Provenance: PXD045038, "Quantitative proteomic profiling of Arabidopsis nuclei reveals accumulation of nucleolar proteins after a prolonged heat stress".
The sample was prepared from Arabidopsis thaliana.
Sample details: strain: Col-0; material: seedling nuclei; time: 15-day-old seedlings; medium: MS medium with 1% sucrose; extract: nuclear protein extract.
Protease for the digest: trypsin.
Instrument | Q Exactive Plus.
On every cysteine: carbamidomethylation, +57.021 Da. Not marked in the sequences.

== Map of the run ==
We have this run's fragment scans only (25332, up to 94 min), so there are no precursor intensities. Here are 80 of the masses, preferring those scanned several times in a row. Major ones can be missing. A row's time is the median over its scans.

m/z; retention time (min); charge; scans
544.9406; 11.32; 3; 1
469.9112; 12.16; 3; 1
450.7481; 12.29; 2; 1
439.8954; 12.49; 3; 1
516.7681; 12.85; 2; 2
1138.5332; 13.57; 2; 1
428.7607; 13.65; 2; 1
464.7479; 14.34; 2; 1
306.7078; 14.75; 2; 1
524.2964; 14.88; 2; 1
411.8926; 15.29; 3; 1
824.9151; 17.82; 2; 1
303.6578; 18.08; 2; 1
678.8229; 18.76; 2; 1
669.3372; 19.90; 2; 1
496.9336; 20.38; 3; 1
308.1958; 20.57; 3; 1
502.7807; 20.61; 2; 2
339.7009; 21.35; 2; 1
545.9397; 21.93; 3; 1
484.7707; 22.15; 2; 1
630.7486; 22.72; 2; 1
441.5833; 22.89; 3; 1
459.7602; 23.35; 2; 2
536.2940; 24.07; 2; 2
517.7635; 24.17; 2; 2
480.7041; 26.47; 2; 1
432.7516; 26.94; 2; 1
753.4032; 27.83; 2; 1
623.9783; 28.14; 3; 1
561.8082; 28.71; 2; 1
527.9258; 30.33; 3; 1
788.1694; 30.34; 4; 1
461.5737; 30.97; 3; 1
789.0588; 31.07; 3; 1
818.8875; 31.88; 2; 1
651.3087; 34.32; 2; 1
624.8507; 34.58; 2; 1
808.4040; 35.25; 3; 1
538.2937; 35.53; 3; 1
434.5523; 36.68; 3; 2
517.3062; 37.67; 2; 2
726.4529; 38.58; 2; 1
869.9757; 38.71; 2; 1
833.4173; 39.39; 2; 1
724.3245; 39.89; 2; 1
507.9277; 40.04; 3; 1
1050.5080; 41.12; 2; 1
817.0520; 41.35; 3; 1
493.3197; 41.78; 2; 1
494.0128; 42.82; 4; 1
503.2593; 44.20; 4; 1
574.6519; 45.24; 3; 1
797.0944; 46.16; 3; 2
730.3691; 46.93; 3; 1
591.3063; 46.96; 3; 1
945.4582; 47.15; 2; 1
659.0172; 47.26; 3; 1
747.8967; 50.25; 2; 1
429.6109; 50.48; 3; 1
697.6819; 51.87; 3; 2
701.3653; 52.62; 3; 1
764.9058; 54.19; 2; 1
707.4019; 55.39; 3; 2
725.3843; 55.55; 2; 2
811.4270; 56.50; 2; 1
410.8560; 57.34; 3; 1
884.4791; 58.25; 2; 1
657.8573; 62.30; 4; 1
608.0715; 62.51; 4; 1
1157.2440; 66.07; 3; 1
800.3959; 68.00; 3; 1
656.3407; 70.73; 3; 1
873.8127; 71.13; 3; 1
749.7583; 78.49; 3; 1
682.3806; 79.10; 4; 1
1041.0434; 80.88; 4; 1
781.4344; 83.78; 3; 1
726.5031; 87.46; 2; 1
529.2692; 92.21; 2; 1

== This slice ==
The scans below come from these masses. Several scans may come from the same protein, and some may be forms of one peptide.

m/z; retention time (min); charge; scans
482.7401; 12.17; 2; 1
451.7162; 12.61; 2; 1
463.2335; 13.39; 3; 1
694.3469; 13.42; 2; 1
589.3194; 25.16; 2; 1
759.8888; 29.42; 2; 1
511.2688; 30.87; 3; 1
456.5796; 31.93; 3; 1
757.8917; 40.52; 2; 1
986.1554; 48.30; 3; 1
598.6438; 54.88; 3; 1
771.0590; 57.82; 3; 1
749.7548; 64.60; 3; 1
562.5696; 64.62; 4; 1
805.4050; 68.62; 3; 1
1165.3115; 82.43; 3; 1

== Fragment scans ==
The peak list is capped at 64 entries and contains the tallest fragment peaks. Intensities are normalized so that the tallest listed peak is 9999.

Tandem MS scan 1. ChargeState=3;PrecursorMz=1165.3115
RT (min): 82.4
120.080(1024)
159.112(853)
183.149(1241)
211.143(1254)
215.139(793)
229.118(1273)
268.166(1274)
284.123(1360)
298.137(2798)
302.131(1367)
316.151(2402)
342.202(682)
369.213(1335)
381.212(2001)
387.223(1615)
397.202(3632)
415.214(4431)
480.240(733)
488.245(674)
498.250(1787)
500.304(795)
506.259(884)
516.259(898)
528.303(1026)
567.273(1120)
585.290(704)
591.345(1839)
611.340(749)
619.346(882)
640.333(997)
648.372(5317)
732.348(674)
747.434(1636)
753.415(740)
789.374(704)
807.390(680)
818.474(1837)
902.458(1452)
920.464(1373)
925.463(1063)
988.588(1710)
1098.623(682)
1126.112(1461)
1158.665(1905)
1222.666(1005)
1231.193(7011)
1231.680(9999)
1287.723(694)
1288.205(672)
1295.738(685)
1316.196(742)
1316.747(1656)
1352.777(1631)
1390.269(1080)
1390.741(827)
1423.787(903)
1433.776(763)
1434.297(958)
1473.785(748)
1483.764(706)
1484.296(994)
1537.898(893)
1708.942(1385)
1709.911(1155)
Suggested sequence: IDSVITSFGLPLGPFQLGDLAGHGIGLAVGPIYAK - 99%
Protein: Peroxisomal fatty acid beta-oxidation multifunctional protein AIM1 (AIM1, Q9ZPI6)
Explained peaks: y25^2 (1231.19); y6 (648.37); b4 (415.21); b4-H2O (397.20); b3-H2O (298.14); b3 (316.15); y3 (381.21); y12 (1158.67); y5 (591.35); y8 (818.47); y10 (988.59); y7 (747.43); y14 (1352.78); a4 (387.22); y23^2 (1126.11); b9-H2O (902.46); y18 (1708.94); b9 (920.46); internal-GLP (268.17); b2 (229.12); internal-LP (211.14); internal-LP-CO (183.15); b5 (528.30); F immonium (120.08); y25-NH3^2 (1222.67); y15 (1423.79); a5 (500.30); internal-IT (215.14); b6-H2O (611.34); y26^2 (1287.72); y13 (1295.74)

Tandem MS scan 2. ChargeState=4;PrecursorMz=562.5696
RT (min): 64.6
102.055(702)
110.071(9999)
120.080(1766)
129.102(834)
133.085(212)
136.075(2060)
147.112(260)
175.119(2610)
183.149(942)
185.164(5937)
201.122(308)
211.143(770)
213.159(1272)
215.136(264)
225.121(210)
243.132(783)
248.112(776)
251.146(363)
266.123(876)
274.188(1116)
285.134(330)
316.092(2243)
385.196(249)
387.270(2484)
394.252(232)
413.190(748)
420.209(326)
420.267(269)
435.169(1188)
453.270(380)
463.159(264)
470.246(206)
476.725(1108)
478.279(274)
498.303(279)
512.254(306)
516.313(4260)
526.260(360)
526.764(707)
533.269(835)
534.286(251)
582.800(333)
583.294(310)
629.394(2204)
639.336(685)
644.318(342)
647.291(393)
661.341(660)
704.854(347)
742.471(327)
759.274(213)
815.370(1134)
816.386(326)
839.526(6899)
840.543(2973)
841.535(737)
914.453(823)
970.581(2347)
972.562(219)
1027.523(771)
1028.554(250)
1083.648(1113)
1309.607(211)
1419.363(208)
Suggested sequence: IVGAHFFSPAHLMPLLEIVR - 70%; else IVGAHFFSPAHIMPLLEIVR - 25%
Protein: Peroxisomal fatty acid beta-oxidation multifunctional protein AIM1 (AIM1, Q9ZPI6) (or a close relative)
Explained peaks for the leading candidate: H immonium (110.07); y7 (839.53); a2 (185.16); y4 (516.31); y1 (175.12); y3 (387.27); y8 (970.58); y5 (629.39); F immonium (120.08); b2 (213.16); y2 (274.19); y9 (1083.65); internal-PL-CO (183.15); internal-GAH (266.12); internal-LE (243.13); b10 (1027.52); internal-PL (211.14); internal-GAHF (413.19); E immonium (102.06); b12^2 (639.34); internal-PLLE (453.27); b13^2 (704.85); b11^2 (582.80); internal-HF (285.13); y6 (742.47); y4-H2O (498.30); b5 (478.28); y7^2 (420.27); internal-LE-CO (215.14); internal-LE-H2O (225.12); b13^3 (470.25)

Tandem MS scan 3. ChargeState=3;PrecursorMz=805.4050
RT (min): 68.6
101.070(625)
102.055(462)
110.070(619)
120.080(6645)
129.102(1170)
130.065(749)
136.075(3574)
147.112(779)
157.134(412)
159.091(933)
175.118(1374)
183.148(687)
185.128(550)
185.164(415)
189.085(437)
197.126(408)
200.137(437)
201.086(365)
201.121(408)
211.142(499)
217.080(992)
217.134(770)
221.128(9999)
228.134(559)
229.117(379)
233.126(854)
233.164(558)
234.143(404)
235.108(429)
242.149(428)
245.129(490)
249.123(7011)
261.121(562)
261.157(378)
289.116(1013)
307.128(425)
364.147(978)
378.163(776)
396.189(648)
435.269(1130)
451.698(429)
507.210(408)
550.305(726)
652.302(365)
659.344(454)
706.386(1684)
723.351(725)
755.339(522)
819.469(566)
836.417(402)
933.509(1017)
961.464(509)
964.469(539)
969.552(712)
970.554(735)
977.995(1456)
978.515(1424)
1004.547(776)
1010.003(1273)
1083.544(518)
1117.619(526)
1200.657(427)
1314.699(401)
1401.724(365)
Suggested sequence: TFFPYSQAAHM(ox)LANLGVDLFR - 99%
Protein: Peroxisomal fatty acid beta-oxidation multifunctional protein AIM1 (AIM1, Q9ZPI6)
Explained peaks: a2 (221.13); b2 (249.12); F immonium (120.08); Y immonium (136.08); y6 (706.39); y1 (175.12); y18^2 (1010.00); y3 (435.27); y8 (933.51); internal-PY-CO (233.13); y9 (1004.55); internal-FP-CO (217.13); b3 (396.19); Q immonium (101.07); H immonium (110.07); y7 (819.47); internal-PY (261.12); internal-NL (228.13); internal-LF-CO (233.16); internal-LA (185.13); y10 (1117.62); y19^2 (1083.54); internal-FP (245.13); internal-NL-CO (200.14); internal-LA-CO (157.13); internal-DL-CO (201.12); internal-DL (229.12); internal-LF (261.16); y12 (1401.72)

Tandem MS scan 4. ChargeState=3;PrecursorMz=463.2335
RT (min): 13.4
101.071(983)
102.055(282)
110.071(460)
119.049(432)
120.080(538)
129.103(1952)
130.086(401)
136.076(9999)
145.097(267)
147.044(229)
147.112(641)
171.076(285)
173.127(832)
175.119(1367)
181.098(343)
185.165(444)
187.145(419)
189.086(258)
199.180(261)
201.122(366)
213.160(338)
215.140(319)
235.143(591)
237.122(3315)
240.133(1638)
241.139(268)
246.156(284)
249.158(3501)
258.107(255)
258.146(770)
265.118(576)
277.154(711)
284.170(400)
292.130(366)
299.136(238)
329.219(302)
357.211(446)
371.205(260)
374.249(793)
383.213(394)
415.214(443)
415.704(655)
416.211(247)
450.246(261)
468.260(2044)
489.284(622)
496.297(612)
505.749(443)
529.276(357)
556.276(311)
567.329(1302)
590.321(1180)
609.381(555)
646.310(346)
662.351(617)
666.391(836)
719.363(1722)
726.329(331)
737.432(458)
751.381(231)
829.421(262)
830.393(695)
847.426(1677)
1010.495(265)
Suggested sequence: YLTYQETDAKR - 99%
Protein: MATH domain-containing protein (AXX17_At3g30800, A0A178VE46)
Explained peaks: Y immonium (136.08); a2 (249.16); internal-TY-CO (237.12); y6 (719.36); y7 (847.43); y1 (175.12); y5 (590.32); Q immonium (101.07); y3 (374.25); b2 (277.15); y7-NH3 (830.39); y7-NH3^2 (415.70); y4 (489.28); internal-TY (265.12); y7-H2O^2 (415.21); y8^2 (505.75); internal-LT-CO (187.15); internal-YQ (292.13); internal-LT (215.14); y9^2 (556.28); E immonium (102.06); y8 (1010.50); y7-H2O (829.42); internal-QE (258.11); internal-TDAK (416.21)

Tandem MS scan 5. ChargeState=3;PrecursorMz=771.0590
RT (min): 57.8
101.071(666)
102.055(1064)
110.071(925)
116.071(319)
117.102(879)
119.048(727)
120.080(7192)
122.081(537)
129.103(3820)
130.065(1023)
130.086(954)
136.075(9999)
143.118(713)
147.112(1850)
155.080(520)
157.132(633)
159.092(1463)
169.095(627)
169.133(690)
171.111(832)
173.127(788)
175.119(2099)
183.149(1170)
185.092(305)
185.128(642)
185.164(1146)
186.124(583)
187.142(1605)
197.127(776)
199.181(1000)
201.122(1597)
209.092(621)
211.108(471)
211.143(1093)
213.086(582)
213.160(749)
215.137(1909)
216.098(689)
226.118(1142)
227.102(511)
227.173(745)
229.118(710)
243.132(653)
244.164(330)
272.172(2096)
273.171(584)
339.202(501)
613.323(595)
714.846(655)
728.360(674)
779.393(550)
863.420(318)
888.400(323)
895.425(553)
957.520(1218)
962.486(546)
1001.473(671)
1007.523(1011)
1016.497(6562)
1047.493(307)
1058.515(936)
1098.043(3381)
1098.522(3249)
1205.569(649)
Suggested sequence: unidentified

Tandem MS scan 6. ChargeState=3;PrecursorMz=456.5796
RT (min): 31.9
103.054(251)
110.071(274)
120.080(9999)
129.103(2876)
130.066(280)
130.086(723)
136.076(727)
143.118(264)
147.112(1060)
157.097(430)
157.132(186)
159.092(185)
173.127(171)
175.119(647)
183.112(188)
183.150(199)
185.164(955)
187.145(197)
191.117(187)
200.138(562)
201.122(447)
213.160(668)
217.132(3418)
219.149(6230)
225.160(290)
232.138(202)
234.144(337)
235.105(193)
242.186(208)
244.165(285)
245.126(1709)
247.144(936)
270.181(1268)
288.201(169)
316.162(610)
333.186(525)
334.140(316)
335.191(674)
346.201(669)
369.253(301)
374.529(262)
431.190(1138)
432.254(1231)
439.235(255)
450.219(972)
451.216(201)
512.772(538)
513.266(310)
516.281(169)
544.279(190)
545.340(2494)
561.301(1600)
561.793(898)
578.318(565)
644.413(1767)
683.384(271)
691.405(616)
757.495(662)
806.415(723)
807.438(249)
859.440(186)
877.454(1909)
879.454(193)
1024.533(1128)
Suggested sequence: FVPFADLKDTSK - 99%
Protein: MATH domain-containing protein (AXX17_At3g30800, A0A178VE46)
Explained peaks: F immonium (120.08); a2 (219.15); internal-PF-CO (217.13); y1-H2O (129.10); y8 (877.45); internal-PF (245.13); y10^2 (561.30); internal-PFAD (431.19); y9 (1024.53); y1 (147.11); y4 (450.22); b2 (247.14); y1-NH3 (130.09); y7 (806.42); y3 (335.19); y6^2 (346.20); y6 (691.41); y5 (578.32); y9^2 (512.77); y2 (234.14); internal-FAD (334.14); y8^2 (439.24); internal-LK (242.19); internal-PFADL (544.28); y8-H2O (859.44); y3-H2O^2 (159.09)

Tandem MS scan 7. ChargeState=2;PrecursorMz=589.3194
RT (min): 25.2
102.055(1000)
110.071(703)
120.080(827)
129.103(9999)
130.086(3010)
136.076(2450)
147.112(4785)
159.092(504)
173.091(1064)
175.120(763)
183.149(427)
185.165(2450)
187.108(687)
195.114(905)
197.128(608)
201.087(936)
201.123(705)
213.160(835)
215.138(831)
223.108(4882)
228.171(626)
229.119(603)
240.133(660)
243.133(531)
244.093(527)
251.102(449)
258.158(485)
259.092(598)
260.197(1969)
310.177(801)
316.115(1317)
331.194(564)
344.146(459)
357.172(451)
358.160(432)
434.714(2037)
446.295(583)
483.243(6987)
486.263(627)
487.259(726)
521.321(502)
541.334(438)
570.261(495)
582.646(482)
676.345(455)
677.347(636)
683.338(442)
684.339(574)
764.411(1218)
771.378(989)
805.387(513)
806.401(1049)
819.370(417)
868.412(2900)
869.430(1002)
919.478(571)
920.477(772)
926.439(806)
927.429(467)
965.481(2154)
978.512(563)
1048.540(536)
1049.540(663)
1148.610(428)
Suggested sequence: VIPPSTYCLK - 99%
Protein: MATH domain-containing protein (AXX17_At3g30800, A0A178VE46)
Explained peaks: y1-H2O (129.10); y8^2 (483.24); y1 (147.11); y1-NH3 (130.09); y7 (868.41); Y immonium (136.08); a2 (185.17); y8 (965.48); y7^2 (434.71); y2 (260.20); y6 (771.38); b2 (213.16); y5 (684.34)

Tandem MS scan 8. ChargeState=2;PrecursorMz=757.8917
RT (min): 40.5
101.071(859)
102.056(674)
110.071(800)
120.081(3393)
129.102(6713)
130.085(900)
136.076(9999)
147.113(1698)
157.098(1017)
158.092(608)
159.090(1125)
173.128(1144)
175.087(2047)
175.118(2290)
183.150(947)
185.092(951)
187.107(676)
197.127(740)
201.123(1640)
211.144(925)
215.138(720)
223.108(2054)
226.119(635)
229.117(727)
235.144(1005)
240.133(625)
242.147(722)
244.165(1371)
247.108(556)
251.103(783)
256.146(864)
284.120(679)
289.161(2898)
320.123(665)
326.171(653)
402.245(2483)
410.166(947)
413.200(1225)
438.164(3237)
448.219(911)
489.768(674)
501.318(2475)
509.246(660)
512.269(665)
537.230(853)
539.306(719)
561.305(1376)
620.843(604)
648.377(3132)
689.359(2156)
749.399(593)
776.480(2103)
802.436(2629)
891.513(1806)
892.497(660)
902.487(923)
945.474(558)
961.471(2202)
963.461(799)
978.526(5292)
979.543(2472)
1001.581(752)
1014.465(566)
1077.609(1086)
Suggested sequence: (pyro)-QYYVSDKFVIGGR - 99%
Protein: MATH domain-containing protein (AXX17_At3g30800, A0A178VE46)
Explained peaks: Y immonium (136.08); y9 (978.53); F immonium (120.08); b3 (438.16); y6 (648.38); y3 (289.16); y4 (402.25); y5 (501.32); y1 (175.12); y7 (776.48); y8 (891.51); y10 (1077.61); a3 (410.17); Q immonium (101.07); b4 (537.23); y10^2 (539.31); internal-VS (187.11); y9^2 (489.77); y1-NH3 (158.09); y11^2 (620.84); b8 (1014.47); a2 (247.11)

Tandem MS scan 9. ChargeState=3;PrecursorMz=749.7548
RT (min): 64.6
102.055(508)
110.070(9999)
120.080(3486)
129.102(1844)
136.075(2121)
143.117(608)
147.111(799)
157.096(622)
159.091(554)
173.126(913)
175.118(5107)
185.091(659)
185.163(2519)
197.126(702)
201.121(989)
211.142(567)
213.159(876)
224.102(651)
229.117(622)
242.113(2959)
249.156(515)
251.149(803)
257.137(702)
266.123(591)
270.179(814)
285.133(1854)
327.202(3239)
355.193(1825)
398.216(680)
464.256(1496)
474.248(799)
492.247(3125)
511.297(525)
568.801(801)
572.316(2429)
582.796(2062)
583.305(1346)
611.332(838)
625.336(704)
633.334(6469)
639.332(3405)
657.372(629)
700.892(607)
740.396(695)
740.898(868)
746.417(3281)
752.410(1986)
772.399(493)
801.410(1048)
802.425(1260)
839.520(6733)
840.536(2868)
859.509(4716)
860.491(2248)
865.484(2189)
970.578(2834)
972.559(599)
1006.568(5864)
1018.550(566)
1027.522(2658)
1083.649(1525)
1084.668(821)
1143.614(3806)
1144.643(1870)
Suggested sequence: IVGAHFFSPAHLMPLLEIVR - 65%; else IVGAHFFSPAHIMPLLEIVR - 25%
Protein: Peroxisomal fatty acid beta-oxidation multifunctional protein AIM1 (AIM1, Q9ZPI6) (or a close relative)
Explained peaks for the leading candidate: H immonium (110.07); y7 (839.52); y1 (175.12); F immonium (120.08); b12^2 (639.33); y8 (970.58); b10 (1027.52); a2 (185.16); b11^2 (582.80); y9 (1083.65); b2 (213.16); b3 (270.18); b6 (625.34); internal-GAH (266.12); E immonium (102.06); b7 (772.40)

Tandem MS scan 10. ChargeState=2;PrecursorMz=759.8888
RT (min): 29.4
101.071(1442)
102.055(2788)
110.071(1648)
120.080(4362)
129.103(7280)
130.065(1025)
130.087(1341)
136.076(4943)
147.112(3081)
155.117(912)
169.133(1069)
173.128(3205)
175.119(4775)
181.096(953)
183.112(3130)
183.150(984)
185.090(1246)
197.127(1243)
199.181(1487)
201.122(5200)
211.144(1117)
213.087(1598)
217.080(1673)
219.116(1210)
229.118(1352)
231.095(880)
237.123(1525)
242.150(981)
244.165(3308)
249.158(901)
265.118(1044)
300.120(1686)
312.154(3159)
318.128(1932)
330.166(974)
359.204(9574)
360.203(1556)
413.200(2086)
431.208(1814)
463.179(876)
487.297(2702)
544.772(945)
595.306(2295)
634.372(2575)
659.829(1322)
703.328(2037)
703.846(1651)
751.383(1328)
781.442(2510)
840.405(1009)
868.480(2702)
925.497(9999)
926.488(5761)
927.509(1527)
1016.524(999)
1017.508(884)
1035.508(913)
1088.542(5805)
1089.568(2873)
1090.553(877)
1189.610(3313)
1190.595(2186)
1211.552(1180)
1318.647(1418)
Suggested sequence: LSETYGSFFKPSR - 99%
Protein: Peroxisomal fatty acid beta-oxidation multifunctional protein AIM1 (AIM1, Q9ZPI6)
Explained peaks: y8 (925.50); y3 (359.20); y9 (1088.54); b2 (201.12); Y immonium (136.08); y1 (175.12); F immonium (120.08); y10 (1189.61); a2 (173.13); b3-H2O (312.15); b2-H2O (183.11); E immonium (102.06); y4 (487.30); y7 (868.48); y5 (634.37); y6 (781.44); y10^2 (595.31); b4-H2O (413.20); y12^2 (703.33); internal-SET (318.13); b4 (431.21); internal-SET-H2O (300.12); internal-SE (217.08); internal-TY-CO (237.12); y11 (1318.65); parent-NH3^2 (751.38); y11^2 (659.83); internal-TY (265.12); b3 (330.17); y9^2 (544.77)

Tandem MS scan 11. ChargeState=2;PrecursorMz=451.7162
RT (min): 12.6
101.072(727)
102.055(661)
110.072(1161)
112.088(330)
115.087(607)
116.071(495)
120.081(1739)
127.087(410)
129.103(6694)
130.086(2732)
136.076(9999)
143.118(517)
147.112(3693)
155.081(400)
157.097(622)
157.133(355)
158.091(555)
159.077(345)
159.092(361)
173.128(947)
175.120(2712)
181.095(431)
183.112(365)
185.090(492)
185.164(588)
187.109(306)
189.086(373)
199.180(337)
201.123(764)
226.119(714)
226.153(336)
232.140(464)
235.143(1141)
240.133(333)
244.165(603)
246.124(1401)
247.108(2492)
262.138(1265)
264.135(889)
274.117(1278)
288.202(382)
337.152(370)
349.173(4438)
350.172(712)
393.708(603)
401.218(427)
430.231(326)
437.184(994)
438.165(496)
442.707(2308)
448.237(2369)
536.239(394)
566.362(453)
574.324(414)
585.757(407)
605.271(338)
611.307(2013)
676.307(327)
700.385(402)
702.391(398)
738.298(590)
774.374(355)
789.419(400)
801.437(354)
Suggested sequence: QYYVSDK - 99%
Protein: MATH domain-containing protein (AXX17_At3g30800, A0A178VE46)
Explained peaks: Y immonium (136.08); y1-H2O (129.10); y3 (349.17); y1 (147.11); y1-NH3 (130.09); y4 (448.24); parent-H2O^2 (442.71); y5 (611.31); b2-H2O (274.12); y2 (262.14); b3-H2O (437.18); a2 (264.14); a1 (101.07); internal-YVS (350.17); b6-H2O (738.30); b3-NH3 (438.17); y6 (774.37); y4-H2O (430.23); internal-VS (187.11)

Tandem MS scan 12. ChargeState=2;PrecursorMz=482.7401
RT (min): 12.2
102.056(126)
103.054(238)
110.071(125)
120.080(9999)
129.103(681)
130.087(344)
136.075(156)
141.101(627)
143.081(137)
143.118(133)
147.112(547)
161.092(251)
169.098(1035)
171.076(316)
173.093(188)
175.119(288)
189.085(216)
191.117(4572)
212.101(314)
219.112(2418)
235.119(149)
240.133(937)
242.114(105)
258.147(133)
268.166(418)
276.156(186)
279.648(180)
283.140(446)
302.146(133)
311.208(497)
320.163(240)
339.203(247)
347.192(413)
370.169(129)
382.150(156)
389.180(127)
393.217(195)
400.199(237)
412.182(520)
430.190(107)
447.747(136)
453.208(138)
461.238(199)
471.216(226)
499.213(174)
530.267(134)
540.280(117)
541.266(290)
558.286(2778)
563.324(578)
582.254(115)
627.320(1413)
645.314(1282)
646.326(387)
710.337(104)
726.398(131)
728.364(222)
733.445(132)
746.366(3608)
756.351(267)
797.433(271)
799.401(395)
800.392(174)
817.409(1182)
Suggested sequence: FATSPNAEK - 99%
Protein: MATH domain-containing protein (AXX17_At3g30800, A0A178VE46)
Explained peaks: F immonium (120.08); a2 (191.12); y7 (746.37); y5 (558.29); b2 (219.11); y6-H2O (627.32); y6 (645.31); y8 (817.41); y1-H2O (129.10); y1 (147.11); internal-PNAE (412.18); internal-PNA (283.14); y3 (347.19); y8-H2O (799.40); y1-NH3 (130.09); internal-TS-H2O (171.08); internal-PN (212.10); y5-NH3 (541.27); internal-TS-CO (161.09); b3 (320.16); y8-H2O^2 (400.20); y7-H2O (728.36); internal-TS (189.09); y4 (461.24); internal-AT (173.09); y2 (276.16); y5^2 (279.65); y8-NH3 (800.39); b3-H2O (302.15); y2-H2O (258.15); internal-SPNA (370.17); b4-H2O (389.18); E immonium (102.06); y5-H2O (540.28)
Apparently also in the isolation window: APAVPHM(ox)VK (2+), giving b2 (169.10); b3 (240.13); b4 (339.20); y3 (393.22); y6 (726.40); y7 (797.43)

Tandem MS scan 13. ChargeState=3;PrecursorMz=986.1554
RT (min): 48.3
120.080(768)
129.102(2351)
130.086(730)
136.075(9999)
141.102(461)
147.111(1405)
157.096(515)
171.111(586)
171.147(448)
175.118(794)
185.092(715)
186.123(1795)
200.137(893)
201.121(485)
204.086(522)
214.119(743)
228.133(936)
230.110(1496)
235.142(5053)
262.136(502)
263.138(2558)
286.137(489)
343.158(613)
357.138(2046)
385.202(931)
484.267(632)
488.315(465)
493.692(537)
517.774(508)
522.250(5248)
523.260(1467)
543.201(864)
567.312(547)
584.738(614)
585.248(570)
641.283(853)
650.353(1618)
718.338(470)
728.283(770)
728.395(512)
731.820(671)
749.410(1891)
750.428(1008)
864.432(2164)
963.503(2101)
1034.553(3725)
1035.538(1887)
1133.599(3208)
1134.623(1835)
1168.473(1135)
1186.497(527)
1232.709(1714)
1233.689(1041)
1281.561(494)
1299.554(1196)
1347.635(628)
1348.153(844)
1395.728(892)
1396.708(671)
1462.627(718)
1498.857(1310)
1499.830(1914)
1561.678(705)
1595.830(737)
Suggested sequence: VYPSGDGEGQGNSLSLYVVAVDVKPYDK - 90%
Protein: MATH domain-containing protein (AXX17_At3g30800, A0A178VE46)
Explained peaks: Y immonium (136.08); y4 (522.25); a2 (235.14); y9 (1034.55); y10 (1133.60); b2 (263.14); y1-H2O (129.10); y7 (864.43); y8 (963.50); internal-PSGD (357.14); y6 (749.41); y11 (1232.71); y5 (650.35); y1 (147.11); internal-VAVD (385.20); y12 (1395.73); internal-PSGDGE (543.20); b26^2 (1348.15); y14 (1595.83); y1-NH3 (130.09); internal-PS (185.09); b16 (1561.68); y26^2 (1347.64); internal-VA (171.11); y10^2 (567.31); internal-PS-CO (157.10); y9^2 (517.77); y2 (262.14); internal-AVD (286.14); internal-SL (201.12)

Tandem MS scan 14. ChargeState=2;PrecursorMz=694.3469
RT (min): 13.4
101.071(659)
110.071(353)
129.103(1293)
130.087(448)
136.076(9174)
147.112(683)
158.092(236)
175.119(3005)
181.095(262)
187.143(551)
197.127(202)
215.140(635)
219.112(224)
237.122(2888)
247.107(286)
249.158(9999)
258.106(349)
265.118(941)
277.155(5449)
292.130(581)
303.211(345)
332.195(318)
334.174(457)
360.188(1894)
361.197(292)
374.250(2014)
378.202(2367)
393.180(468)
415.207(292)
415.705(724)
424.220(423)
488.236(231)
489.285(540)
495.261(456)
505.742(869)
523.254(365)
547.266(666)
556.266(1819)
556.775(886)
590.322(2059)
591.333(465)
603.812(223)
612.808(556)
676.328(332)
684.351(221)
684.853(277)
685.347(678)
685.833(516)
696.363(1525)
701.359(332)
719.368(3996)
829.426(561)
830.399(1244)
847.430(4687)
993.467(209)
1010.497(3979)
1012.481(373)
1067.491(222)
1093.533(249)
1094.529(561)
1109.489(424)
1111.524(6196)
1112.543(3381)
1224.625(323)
The same neutral mass as scan 4, in a different charge state and at about the same time. The peaks in common include that scan's y3, y4, y5, y6, y7, y8, y8^2 and y9^2.
Suggested sequence: YLTYQETDAKR - 99%
Protein: MATH domain-containing protein (AXX17_At3g30800, A0A178VE46)
Explained peaks: a2 (249.16); Y immonium (136.08); y9 (1111.52); b2 (277.16); y7 (847.43); y6 (719.37); y8 (1010.50); y1 (175.12); internal-TY-CO (237.12); b3 (378.20); y5 (590.32); y3 (374.25); y6^2 (360.19); y9^2 (556.27); y7-NH3 (830.40); internal-TY (265.12); y8^2 (505.74); y7-NH3^2 (415.71); parent-H2O^2 (685.35); y9-H2O^2 (547.27); Q immonium (101.07); internal-LT (215.14); internal-YQ (292.13); y7-H2O (829.43); y9-NH3 (1094.53); y10^2 (612.81); internal-LT-CO (187.14); y4 (489.29); parent-NH3^2 (685.83); internal-TYQ (393.18); y7^2 (424.22); b4-H2O (523.25); internal-QE (258.11); y2 (303.21); y6-H2O (701.36); y10 (1224.63); y7-H2O^2 (415.21); internal-TY-H2O (247.11); y9-H2O (1093.53); y1-NH3 (158.09); y10-H2O^2 (603.81); y8-NH3 (993.47); internal-LT-H2O (197.13)

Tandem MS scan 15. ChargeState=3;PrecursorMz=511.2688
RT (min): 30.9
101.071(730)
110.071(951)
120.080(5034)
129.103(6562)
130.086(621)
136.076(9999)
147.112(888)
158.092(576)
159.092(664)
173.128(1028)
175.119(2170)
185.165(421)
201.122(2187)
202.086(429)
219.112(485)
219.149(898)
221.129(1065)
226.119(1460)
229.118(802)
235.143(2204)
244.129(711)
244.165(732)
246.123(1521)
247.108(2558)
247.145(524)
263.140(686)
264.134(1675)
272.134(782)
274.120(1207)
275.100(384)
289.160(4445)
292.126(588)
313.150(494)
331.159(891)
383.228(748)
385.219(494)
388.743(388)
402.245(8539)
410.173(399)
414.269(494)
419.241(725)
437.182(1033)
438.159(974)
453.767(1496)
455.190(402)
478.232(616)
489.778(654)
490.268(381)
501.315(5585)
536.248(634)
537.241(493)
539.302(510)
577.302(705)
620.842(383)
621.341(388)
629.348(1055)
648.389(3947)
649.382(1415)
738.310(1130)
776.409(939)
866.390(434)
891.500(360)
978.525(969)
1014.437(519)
Relative to scan 8, this peptide measures about 17.02 Da heavier. Shared peaks include scan 8's y4, y5, y6, y8, y9, y9^2, y10^2 and y11^2. Moved by the same mass: scan 8's b3 to 455.19.
Suggested sequence: QYYVSDKFVIGGR - 99%
Protein: MATH domain-containing protein (AXX17_At3g30800, A0A178VE46)
Explained peaks: Y immonium (136.08); y4 (402.25); y5 (501.32); F immonium (120.08); y3 (289.16); y6 (648.39); internal-YV-CO (235.14); y1 (175.12); a2 (264.13); b2-H2O (274.12); b6-H2O (738.31); b3-H2O (437.18); b3-NH3 (438.16); y9 (978.53); internal-FV-CO (219.15); internal-SDK (331.16); y3-NH3 (272.13); a1 (101.07); internal-DK (244.13); internal-YV (263.14); y9^2 (489.78); b4-H2O (536.25); b2 (292.13); y1-NH3 (158.09); internal-FV (247.15); b8-NH3 (1014.44); y10^2 (539.30); y4-NH3 (385.22); internal-SDK-H2O (313.15); b4-NH3 (537.24); b7-H2O (866.39); b3 (455.19); y7^2 (388.74); y11^2 isotope (621.34); b2-NH3 (275.10); y11^2 (620.84); internal-DKFV (490.27); y8 (891.50)

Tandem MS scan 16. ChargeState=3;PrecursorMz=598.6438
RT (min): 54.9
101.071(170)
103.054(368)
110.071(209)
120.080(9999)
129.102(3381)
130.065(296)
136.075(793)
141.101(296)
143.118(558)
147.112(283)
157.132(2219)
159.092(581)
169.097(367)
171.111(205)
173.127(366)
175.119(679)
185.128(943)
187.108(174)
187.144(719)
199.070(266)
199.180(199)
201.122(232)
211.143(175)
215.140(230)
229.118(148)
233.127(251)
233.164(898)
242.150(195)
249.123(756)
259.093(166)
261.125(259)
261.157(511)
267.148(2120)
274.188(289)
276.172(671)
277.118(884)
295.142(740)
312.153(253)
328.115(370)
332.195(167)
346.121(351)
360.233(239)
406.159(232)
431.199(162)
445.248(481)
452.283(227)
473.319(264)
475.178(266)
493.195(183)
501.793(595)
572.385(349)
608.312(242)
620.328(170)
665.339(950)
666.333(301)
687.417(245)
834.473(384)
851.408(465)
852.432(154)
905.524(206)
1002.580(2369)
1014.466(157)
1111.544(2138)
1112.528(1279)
Suggested sequence: FFLFKPYWGYGNVR - 99%
Protein: MATH domain-containing protein (AXX17_At3g30800, A0A178VE46)
Explained peaks: F immonium (120.08); y9 (1111.54); a2 (267.15); y6 (665.34); internal-FL-CO (233.16); Y immonium (136.08); b2 (295.14); y1 (175.12); internal-FK (276.17); W immonium (159.09); internal-FL (261.16); y4 (445.25); y7 (851.41); b10-H2O^2 (666.33); y2 (274.19); internal-PY (261.13); internal-PY-CO (233.13); y5 (608.31); y10^2 (620.33); y8 (1014.47)

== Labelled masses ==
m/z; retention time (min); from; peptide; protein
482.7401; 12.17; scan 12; FATSPNAEK; MATH domain-containing protein (A0A178VE46)
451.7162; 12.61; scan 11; QYYVSDK; MATH domain-containing protein (A0A178VE46)
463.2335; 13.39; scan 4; YLTYQETDAKR; MATH domain-containing protein (A0A178VE46)
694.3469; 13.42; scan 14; YLTYQETDAKR; MATH domain-containing protein (A0A178VE46)
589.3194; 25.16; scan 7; VIPPSTYCLK; MATH domain-containing protein (A0A178VE46)
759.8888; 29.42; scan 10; LSETYGSFFKPSR; AIM1
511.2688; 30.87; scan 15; QYYVSDKFVIGGR; MATH domain-containing protein (A0A178VE46)
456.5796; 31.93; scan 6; FVPFADLKDTSK; MATH domain-containing protein (A0A178VE46)
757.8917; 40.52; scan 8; (pyro)-QYYVSDKFVIGGR; MATH domain-containing protein (A0A178VE46)
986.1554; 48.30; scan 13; VYPSGDGEGQGNSLSLYVVAVDVKPYDK; MATH domain-containing protein (A0A178VE46)
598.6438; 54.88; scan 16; FFLFKPYWGYGNVR; MATH domain-containing protein (A0A178VE46)
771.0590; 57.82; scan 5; unlabelled; -
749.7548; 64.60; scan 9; IVGAHFFSPAHLMPLLEIVR (I or L uncertain); AIM1 (or a close relative)
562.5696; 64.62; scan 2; IVGAHFFSPAHLMPLLEIVR (I or L uncertain); AIM1 (or a close relative)
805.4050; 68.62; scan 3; TFFPYSQAAHM(ox)LANLGVDLFR; AIM1
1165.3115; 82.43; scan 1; IDSVITSFGLPLGPFQLGDLAGHGIGLAVGPIYAK; AIM1

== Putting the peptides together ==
- Scans 1, 2, 3, 9 and 10: 4 peptides of Peroxisomal fatty acid beta-oxidation multifunctional protein AIM1 (AIM1, Q9ZPI6). These scans cover residues 442-461, 498-553 and 687-699 of its 721 residues. 1 of the peptides could also come from a close relative.
- Scans 4, 6, 7, 8, 11, 12, 13, 14, 15 and 16: 8 peptides of MATH domain-containing protein (AXX17_At3g30800, A0A178VE46). These scans cover residues 77-86, 93-101, 167-191, 252-264, 270-297 and 334-345 of its 370 residues.